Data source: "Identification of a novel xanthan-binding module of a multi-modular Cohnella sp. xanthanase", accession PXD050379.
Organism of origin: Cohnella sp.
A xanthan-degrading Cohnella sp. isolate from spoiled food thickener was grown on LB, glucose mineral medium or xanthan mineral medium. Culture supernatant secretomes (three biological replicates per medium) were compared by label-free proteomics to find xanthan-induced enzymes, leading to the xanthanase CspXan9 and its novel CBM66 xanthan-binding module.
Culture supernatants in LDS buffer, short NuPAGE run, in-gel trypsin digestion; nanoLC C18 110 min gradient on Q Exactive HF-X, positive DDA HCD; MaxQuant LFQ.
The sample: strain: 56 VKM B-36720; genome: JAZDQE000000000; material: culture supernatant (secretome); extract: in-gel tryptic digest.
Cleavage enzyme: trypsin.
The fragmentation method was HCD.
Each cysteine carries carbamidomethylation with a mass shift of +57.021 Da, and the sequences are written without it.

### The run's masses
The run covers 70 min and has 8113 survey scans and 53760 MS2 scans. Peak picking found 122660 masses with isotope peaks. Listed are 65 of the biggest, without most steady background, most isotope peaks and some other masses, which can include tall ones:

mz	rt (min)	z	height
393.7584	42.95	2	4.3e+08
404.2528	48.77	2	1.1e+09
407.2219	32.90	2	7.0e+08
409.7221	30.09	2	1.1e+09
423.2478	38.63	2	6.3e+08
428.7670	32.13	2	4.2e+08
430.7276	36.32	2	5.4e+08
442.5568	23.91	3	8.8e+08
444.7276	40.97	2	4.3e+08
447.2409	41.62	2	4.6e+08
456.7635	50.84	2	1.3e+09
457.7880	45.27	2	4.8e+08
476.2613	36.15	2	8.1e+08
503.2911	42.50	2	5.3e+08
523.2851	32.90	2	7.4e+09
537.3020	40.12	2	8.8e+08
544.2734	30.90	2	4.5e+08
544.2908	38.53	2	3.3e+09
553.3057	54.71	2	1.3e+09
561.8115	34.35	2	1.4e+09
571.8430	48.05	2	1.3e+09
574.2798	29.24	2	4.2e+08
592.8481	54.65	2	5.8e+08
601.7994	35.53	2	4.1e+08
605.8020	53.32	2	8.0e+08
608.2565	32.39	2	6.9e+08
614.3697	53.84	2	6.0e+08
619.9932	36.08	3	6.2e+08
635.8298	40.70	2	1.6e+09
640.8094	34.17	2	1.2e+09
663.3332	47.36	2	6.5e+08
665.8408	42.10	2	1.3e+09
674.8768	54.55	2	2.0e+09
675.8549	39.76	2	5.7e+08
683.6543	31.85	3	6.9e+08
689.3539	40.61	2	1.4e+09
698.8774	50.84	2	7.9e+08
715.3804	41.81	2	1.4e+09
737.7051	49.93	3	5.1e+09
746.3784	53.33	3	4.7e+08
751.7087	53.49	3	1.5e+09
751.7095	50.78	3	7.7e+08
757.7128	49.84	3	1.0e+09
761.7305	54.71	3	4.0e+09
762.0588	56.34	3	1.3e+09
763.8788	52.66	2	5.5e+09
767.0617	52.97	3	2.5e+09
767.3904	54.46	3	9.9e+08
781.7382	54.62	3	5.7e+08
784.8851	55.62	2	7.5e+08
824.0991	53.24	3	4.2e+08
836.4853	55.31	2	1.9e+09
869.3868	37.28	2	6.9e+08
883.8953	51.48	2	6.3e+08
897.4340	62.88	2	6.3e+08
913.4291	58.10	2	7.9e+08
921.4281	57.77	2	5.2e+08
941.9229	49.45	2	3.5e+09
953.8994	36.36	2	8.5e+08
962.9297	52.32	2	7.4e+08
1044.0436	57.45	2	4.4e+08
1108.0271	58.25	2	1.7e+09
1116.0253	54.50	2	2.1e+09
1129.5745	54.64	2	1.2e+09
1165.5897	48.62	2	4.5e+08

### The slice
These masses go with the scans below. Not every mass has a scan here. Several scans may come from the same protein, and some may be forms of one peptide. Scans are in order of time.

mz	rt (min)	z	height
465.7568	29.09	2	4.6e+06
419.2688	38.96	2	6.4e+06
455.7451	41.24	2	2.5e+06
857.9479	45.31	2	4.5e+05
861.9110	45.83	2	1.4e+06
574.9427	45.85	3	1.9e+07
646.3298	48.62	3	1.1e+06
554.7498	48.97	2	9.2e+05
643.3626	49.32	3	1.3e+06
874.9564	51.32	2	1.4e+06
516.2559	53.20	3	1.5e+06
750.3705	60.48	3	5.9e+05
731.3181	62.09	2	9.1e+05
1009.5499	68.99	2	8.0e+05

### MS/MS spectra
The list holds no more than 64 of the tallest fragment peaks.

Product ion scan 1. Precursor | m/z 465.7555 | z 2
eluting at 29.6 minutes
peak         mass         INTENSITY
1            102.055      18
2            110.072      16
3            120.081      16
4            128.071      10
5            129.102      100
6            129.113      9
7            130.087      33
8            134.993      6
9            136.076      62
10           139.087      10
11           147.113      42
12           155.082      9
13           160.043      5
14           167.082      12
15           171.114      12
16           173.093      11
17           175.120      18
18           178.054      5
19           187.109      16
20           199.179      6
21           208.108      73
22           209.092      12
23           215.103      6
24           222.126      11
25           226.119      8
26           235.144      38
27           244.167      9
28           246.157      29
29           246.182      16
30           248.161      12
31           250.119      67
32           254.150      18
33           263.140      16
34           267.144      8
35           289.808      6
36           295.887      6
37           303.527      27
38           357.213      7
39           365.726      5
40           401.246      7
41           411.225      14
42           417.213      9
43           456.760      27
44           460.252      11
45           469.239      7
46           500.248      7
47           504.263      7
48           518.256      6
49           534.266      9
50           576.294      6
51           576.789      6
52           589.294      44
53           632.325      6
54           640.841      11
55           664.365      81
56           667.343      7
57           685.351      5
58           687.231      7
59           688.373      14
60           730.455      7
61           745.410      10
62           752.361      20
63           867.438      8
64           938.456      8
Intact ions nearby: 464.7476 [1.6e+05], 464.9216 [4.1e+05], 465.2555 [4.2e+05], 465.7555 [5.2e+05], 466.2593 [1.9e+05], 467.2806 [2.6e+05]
Peptide: no reliable match

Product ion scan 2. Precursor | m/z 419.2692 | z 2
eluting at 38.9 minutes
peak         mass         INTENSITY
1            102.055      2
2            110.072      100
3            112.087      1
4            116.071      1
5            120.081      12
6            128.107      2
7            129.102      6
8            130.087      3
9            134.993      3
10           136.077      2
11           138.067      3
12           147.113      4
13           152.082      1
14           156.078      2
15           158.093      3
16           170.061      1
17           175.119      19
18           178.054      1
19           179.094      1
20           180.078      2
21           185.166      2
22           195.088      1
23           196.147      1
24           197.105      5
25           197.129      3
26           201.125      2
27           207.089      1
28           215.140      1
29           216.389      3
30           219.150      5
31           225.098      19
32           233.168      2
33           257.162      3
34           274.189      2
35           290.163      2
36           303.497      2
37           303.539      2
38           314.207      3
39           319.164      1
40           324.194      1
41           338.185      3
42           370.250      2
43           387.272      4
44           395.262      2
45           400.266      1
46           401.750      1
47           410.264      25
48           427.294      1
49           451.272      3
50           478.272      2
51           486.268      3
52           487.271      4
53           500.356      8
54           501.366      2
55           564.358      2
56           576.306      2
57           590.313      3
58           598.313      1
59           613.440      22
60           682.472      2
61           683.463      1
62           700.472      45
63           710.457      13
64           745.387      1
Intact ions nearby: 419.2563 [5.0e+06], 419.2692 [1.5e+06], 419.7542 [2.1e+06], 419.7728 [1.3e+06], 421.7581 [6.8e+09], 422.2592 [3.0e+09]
Peptide: HSLLIVR 99%
Protein: Glycoside hydrolase family 15 protein (KB449_10130, A0ABT6TEQ1, Cohnella hashimotonis)
Peak labels: 175.119 y1, 274.189 y2, 387.272 y3, 500.356 y4, 613.440 y5, 700.472 y6, 225.098 b2, 338.185 b3, 451.272 b4, 158.093 y1-NH3, 257.162 y2-NH3, 370.250 y3-NH3, 207.089 b2-H2O, 197.105 a2, 410.264 precursor-H2O^2+, 201.125 internal SL, 314.207 internal SLL, 427.294 internal SLLI, 110.072 immonium H, 112.087 immonium R-NH3

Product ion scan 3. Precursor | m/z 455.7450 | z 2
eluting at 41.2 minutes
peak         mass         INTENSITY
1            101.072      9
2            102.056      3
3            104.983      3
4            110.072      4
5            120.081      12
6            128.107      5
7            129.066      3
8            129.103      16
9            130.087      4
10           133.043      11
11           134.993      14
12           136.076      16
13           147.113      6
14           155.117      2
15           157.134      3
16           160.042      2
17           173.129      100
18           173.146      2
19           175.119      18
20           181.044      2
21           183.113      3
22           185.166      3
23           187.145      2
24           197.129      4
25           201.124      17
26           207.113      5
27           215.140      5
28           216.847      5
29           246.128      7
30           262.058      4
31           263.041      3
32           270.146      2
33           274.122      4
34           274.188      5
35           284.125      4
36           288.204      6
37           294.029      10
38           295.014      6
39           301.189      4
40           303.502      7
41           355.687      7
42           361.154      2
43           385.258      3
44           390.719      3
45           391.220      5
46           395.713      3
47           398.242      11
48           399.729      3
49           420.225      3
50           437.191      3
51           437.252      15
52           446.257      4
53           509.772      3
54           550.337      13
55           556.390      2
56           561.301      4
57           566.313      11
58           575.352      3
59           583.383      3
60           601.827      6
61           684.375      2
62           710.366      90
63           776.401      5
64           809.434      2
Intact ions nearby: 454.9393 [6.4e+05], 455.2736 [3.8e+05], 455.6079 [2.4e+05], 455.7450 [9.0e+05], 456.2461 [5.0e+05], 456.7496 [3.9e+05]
Peptide: TVCLYVR 99%
Protein: Glycoside hydrolase family 15 protein (KB449_10130, A0ABT6TEQ1, Cohnella hashimotonis)
Peak labels: 175.119 y1, 274.188 y2, 437.252 y3, 550.337 y4, 710.366 y5, 355.687 y5^2+, 809.434 y6, 201.124 b2, 361.154 b3, 420.225 y3-NH3, 183.113 b2-H2O, 173.129 a2, 246.128 internal CL-CO, 274.122 internal CL, 133.043 immonium C(cam), 136.076 immonium Y

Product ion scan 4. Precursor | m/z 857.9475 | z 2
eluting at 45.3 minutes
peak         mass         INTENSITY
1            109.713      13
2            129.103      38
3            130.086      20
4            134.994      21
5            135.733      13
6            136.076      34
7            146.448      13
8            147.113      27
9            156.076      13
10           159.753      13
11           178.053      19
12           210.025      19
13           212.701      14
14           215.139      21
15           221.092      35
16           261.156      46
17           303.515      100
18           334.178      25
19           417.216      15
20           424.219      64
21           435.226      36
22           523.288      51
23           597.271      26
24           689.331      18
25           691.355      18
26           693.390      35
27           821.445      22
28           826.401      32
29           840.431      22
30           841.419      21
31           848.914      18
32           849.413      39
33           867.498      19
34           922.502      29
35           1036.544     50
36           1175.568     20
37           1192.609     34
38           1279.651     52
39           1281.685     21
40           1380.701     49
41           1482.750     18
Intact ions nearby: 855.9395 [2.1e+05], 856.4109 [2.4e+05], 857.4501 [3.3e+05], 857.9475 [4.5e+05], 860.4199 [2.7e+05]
Peptide: YGITSGVNTQGIVYNK selected as M+1 99%
Protein: Extracellular solute-binding protein (KB449_17000, A0ABT6TLI8, Cohnella hashimotonis)
Peak labels: 147.113 y1, 261.156 y2, 424.219 y3, 523.288 y4, 693.390 y6, 821.445 y7, 922.502 y8, 1036.544 y9, 1192.609 y11, 1279.651 y12, 1380.701 y13, 221.092 b2, 334.178 b3, 435.226 b4, 129.103 y1-H2O, 130.086 y1-NH3, 417.216 b4-H2O, 848.914 precursor-NH3^2+, 215.139 internal IT, 136.076 immonium Y, 849.413 precursor-NH3^2+ isotope

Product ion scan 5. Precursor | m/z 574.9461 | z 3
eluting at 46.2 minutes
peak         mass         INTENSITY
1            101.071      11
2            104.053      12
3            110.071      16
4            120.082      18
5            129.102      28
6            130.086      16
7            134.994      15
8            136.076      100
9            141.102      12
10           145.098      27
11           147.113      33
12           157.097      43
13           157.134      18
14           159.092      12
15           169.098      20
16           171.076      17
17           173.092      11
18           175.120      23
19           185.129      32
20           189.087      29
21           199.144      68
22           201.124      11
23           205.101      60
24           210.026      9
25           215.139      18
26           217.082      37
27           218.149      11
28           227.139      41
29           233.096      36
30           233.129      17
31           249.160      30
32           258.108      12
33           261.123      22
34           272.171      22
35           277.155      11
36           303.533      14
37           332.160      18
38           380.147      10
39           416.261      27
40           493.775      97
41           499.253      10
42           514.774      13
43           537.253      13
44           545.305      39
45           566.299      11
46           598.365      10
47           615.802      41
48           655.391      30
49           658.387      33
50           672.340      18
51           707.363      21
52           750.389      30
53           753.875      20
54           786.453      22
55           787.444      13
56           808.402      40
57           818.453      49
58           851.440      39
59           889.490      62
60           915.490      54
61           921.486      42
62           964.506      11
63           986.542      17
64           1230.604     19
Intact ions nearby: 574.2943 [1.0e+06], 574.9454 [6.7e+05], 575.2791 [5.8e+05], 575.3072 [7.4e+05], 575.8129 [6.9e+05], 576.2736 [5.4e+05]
Peptide: TDYISDGTFDKYVAK 90%
Protein: Extracellular solute-binding protein (KB449_17000, A0ABT6TLI8, Cohnella hashimotonis)
Peak labels: 147.113 y1, 218.149 y2, 514.774 y9^2+, 1230.604 y11, 615.802 y11^2+, 672.340 y12^2+, 753.875 y13^2+, 217.082 b2, 380.147 b3, 129.102 y1-H2O, 130.086 y1-NH3, 201.124 y2-NH3, 189.087 a2, 120.082 immonium F, 136.076 immonium Y
Apparently also in the isolation window: TMEQLEGALR (2+), giving 175.120 y1, 233.096 b2, 416.261 y4, 545.305 y5, 658.387 y6, 915.490 y8

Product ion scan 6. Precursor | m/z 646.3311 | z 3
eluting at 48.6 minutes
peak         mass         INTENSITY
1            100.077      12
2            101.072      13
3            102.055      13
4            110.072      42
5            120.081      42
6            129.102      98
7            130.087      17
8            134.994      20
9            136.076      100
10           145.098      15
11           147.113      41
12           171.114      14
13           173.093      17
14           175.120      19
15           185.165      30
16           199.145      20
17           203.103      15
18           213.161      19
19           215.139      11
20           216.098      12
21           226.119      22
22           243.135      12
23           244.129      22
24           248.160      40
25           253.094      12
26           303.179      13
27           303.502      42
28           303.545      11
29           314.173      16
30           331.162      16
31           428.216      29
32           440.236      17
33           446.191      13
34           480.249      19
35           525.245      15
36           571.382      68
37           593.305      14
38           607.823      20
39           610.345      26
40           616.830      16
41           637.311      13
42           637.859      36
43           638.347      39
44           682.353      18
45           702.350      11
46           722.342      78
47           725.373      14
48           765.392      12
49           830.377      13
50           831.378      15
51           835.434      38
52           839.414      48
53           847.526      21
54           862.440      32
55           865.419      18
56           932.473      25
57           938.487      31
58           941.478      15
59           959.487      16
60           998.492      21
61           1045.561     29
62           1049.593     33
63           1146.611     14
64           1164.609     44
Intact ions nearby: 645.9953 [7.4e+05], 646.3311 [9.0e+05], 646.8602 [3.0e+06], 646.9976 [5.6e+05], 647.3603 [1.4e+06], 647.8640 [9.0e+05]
Peptide: HDGLGLELYVNDGIHQR selected as M+1 99%
Protein: Glycoside hydrolase family 15 protein (KB449_10130, A0ABT6TEQ1, Cohnella hashimotonis)
Peak labels: 175.120 y1, 303.179 y2, 440.236 y3, 610.345 y5, 725.373 y6, 839.414 y7, 938.487 y8, 607.823 y10^2+, 253.094 b2, 593.305 b6, 722.342 b7, 835.434 b8, 998.492 b9, 101.072 immonium Q, 102.055 immonium E, 110.072 immonium H, 136.076 immonium Y

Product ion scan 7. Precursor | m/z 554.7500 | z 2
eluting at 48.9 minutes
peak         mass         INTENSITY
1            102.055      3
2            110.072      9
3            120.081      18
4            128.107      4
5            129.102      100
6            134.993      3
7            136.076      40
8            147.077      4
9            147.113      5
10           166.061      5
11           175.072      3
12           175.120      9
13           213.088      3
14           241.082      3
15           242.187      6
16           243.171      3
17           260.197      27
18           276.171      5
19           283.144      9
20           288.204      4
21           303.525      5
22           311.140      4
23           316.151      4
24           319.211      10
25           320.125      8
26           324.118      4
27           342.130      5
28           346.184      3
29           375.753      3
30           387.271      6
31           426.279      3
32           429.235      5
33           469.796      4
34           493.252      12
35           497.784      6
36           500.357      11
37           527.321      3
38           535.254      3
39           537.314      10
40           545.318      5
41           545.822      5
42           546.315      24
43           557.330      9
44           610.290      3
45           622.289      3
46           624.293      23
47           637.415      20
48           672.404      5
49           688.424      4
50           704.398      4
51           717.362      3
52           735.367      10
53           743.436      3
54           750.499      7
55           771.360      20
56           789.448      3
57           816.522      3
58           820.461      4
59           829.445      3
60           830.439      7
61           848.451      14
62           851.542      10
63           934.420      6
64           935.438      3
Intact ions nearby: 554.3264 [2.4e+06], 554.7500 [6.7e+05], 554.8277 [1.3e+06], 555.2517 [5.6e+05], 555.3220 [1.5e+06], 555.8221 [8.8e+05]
Peptide: SSYFMFNGR 99%
Protein: Glycoside hydrolase family 15 protein (KB449_10130, A0ABT6TEQ1, Cohnella hashimotonis)
Peak labels: 175.120 y1, 346.184 y3, 493.252 y4, 624.293 y5, 771.360 y6, 934.420 y7, 175.072 b2, 320.125 b3-H2O, 147.077 a2, 120.081 immonium F, 136.076 immonium Y

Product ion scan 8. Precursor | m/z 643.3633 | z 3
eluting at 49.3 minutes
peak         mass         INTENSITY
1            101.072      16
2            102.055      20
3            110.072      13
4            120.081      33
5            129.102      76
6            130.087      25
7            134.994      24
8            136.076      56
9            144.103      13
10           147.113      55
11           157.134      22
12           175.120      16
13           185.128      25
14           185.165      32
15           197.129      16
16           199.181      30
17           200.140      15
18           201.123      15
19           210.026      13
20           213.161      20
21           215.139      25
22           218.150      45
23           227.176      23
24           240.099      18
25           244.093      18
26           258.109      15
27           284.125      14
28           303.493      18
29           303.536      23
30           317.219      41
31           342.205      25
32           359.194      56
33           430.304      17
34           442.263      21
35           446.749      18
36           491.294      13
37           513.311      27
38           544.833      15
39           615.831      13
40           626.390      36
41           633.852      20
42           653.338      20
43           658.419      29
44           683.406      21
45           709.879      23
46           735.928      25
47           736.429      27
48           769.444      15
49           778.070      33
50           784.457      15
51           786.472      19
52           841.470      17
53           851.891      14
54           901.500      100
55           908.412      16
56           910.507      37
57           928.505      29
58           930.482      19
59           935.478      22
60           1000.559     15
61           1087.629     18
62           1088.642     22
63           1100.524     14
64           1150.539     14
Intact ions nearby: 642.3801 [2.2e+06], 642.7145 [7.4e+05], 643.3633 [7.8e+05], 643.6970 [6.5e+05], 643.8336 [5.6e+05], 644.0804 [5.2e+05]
Peptide: KAEIALGTGSVDQDLIVAK 99%
Protein: Extracellular solute-binding protein (KB449_17000, A0ABT6TLI8, Cohnella hashimotonis)
Peak labels: 147.113 y1, 218.150 y2, 317.219 y3, 430.304 y4, 658.419 y6, 786.472 y7, 901.500 y8, 1000.559 y9, 200.140 b2, 442.263 b4, 513.311 b5, 626.390 b6, 683.406 b7, 342.205 b7^2+, 784.457 b8, 841.470 b9, 928.505 b10, 129.102 y1-H2O, 130.087 y1-NH3, 201.123 y2-NH3, 769.444 y7-NH3, 910.507 b10-H2O, 101.072 immonium Q, 102.055 immonium E

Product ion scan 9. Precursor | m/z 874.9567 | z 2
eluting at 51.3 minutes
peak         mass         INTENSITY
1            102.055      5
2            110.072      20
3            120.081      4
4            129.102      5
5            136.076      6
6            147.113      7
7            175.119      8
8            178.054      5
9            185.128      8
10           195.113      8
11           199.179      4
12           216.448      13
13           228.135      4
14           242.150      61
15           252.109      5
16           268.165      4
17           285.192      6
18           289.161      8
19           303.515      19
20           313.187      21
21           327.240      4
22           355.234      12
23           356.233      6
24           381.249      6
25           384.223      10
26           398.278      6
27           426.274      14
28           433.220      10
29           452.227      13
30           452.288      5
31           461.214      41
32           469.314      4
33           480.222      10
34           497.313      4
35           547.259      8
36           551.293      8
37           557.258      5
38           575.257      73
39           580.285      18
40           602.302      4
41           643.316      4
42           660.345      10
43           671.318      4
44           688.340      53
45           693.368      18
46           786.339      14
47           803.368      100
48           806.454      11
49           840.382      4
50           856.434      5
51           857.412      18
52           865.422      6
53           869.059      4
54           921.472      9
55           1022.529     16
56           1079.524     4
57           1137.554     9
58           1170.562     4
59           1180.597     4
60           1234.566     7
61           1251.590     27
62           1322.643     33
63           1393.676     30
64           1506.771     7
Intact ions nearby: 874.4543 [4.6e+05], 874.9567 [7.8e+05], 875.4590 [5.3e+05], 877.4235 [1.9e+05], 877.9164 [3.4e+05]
Peptide: GAILAANDTDILQYNR selected as M+1 90% / GAIIAANDTDILQYNR selected as M+1 10%
Protein: Glycoside hydrolase family 15 protein (KB449_10130, A0ABT6TEQ1, Cohnella hashimotonis)
Peak labels (best match): 175.119 y1, 289.161 y2, 452.227 y3, 580.285 y4, 693.368 y5, 806.454 y6, 921.472 y7, 1022.529 y8, 1137.554 y9, 1251.590 y10, 1322.643 y11, 1393.676 y12, 1506.771 y13, 242.150 b3, 355.234 b4, 426.274 b5, 497.313 b6, 1234.566 y10-NH3, 688.340 y12-H2O^2+, 327.240 a4, 398.278 a5, 469.314 a6, 185.128 internal AI, 136.076 immonium Y

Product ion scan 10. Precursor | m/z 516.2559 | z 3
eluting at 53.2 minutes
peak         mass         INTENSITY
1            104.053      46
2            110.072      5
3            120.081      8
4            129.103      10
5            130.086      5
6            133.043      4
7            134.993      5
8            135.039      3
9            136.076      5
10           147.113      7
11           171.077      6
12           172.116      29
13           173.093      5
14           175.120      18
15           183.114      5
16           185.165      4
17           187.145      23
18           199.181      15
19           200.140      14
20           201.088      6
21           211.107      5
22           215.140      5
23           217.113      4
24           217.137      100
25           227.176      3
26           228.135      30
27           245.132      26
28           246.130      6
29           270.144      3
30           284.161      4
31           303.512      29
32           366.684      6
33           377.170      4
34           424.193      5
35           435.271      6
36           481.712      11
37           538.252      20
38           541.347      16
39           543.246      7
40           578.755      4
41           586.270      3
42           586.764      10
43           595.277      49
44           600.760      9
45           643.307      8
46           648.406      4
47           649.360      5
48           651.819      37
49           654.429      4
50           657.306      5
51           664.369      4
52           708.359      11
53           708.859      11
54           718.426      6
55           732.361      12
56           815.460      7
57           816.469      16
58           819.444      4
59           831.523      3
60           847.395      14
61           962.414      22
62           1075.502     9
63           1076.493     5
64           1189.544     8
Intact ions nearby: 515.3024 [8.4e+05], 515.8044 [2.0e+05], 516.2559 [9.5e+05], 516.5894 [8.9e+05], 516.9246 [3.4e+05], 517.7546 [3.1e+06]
Peptide: MLINLDDHCFIR 99%
Protein: Glycoside hydrolase family 15 protein (KB449_10130, A0ABT6TEQ1, Cohnella hashimotonis)
Peak labels: 175.120 y1, 435.271 y3, 732.361 y5, 366.684 y5^2+, 847.395 y6, 424.193 y6^2+, 962.414 y7, 481.712 y7^2+, 1075.502 y8, 538.252 y8^2+, 1189.544 y9, 595.277 y9^2+, 651.819 y10^2+, 708.359 y11^2+, 245.132 b2, 586.270 y9-H2O^2+, 586.764 y9-NH3^2+, 643.307 y10-NH3^2+, 217.137 a2, 199.181 internal LI-CO, 200.140 internal IN-CO, 227.176 internal LI, 228.135 internal IN, 104.053 immonium M, 110.072 immonium H, 120.081 immonium F, 133.043 immonium C(cam), 708.859 y11^2+ isotope

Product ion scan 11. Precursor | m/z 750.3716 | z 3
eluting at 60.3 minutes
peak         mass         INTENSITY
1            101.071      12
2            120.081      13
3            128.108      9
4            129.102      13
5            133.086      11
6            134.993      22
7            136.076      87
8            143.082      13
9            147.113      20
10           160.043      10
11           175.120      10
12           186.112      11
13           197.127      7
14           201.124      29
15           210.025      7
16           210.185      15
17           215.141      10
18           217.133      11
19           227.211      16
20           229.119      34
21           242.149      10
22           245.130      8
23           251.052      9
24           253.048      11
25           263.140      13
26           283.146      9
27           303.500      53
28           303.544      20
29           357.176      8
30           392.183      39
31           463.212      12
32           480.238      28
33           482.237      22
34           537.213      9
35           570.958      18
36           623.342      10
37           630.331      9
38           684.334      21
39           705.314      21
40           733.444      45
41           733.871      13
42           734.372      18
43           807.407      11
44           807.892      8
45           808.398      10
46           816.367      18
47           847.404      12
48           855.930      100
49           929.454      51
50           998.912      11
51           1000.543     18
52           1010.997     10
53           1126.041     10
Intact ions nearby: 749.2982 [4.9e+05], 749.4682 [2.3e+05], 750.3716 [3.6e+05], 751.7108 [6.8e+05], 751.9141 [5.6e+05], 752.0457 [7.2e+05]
Peptide: DLYFPFVGQLNHIGGQQCR 99%
Protein: Glycoside hydrolase family 15 protein (KB449_10130, A0ABT6TEQ1, Cohnella hashimotonis)
Peak labels: 175.120 y1, 463.212 y3, 705.314 y6, 684.334 y12^2+, 733.871 y13^2+, 807.407 y14^2+, 855.930 y15^2+, 1010.997 y17^2+, 229.119 b2, 392.183 b3, 201.124 a2, 217.133 internal FP-CO, 242.149 internal QL, 245.130 internal FP, 101.071 immonium Q, 120.081 immonium F, 136.076 immonium Y, 734.372 y13^2+ isotope

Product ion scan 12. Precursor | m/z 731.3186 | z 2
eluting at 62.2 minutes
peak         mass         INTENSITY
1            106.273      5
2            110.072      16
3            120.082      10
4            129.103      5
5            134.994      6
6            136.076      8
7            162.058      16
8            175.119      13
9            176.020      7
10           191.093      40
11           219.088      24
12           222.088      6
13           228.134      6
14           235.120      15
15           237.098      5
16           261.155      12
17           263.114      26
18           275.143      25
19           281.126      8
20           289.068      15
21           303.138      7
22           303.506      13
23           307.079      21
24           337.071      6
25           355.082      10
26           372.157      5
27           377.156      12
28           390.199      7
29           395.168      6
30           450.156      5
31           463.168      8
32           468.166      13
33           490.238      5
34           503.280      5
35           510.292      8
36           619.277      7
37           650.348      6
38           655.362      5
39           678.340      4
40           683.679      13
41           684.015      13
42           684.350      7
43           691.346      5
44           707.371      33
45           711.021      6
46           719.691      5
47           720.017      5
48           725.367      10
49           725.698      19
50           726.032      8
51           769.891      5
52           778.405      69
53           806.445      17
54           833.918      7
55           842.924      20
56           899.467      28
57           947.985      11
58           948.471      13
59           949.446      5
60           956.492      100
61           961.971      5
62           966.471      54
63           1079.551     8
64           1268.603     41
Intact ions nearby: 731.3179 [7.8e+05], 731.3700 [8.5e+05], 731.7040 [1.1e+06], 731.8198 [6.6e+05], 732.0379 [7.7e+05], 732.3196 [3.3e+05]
Peptide: unknown

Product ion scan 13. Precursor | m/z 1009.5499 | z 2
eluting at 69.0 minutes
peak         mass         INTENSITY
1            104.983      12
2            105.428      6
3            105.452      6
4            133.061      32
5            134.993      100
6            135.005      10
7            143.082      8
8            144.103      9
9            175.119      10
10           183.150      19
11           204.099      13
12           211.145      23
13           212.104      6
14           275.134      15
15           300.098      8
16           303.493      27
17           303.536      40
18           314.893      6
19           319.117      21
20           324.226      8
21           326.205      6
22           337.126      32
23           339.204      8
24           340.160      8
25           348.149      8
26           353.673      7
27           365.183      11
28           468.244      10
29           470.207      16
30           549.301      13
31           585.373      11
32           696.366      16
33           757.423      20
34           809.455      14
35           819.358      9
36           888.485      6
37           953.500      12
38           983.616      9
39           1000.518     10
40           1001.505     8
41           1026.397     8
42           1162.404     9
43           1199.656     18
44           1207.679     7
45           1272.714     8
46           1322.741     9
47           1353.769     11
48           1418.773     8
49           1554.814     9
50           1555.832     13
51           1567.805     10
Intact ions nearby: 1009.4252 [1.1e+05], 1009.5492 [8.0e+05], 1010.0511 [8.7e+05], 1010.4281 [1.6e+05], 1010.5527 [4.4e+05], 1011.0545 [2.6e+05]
Peptide: LPIQEDETALVLFALW[Dioxidation]K 40%
Protein: Glycoside hydrolase family 15 protein (KB449_10130, A0ABT6TEQ1, Cohnella hashimotonis), if the peptide is right
Peak labels: 365.183 y2, 549.301 y4, 809.455 y6, 211.145 b2, 324.226 b3, 696.366 b6, 1322.741 b12, 348.149 y2-NH3, 183.150 a2

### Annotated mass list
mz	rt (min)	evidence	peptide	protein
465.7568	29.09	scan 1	unassigned	-
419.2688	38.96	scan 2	HSLLIVR	Glycoside hydrolase family 15 protein (A0ABT6TEQ1)
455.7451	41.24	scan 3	TVCLYVR	Glycoside hydrolase family 15 protein (A0ABT6TEQ1)
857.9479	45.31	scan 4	YGITSGVNTQGIVYNK selected as M+1	Extracellular solute-binding protein (A0ABT6TLI8)
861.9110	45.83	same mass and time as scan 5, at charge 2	TDYISDGTFDKYVAK	Extracellular solute-binding protein (A0ABT6TLI8)
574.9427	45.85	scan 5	TDYISDGTFDKYVAK	Extracellular solute-binding protein (A0ABT6TLI8)
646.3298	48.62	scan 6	HDGLGLELYVNDGIHQR selected as M+1	Glycoside hydrolase family 15 protein (A0ABT6TEQ1)
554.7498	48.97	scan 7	SSYFMFNGR	Glycoside hydrolase family 15 protein (A0ABT6TEQ1)
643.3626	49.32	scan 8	KAEIALGTGSVDQDLIVAK	Extracellular solute-binding protein (A0ABT6TLI8)
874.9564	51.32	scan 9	GAILAANDTDILQYNR selected as M+1	Glycoside hydrolase family 15 protein (A0ABT6TEQ1)
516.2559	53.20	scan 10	MLINLDDHCFIR	Glycoside hydrolase family 15 protein (A0ABT6TEQ1)
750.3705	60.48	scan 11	DLYFPFVGQLNHIGGQQCR	Glycoside hydrolase family 15 protein (A0ABT6TEQ1)
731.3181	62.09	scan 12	unassigned	-
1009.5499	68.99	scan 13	LPIQEDETALVLFALW[Dioxidation]K (only a guess)	Glycoside hydrolase family 15 protein (A0ABT6TEQ1), if the peptide is right

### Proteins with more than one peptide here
- Scans 2, 3, 6, 7, 9, 10 and 11: 7 peptides of Glycoside hydrolase family 15 protein (KB449_10130, A0ABT6TEQ1, Cohnella hashimotonis). These scans cover residues 12-42, 78-94, 148-156, 277-283, 290-305 and 642-648 of its 661 residues. Scan 13 may belong here too.
- Scans 4, 5 and 8: 3 peptides of Extracellular solute-binding protein (KB449_17000, A0ABT6TLI8, Cohnella hashimotonis). These scans cover residues 70-84, 158-173 and 404-422 of its 444 residues.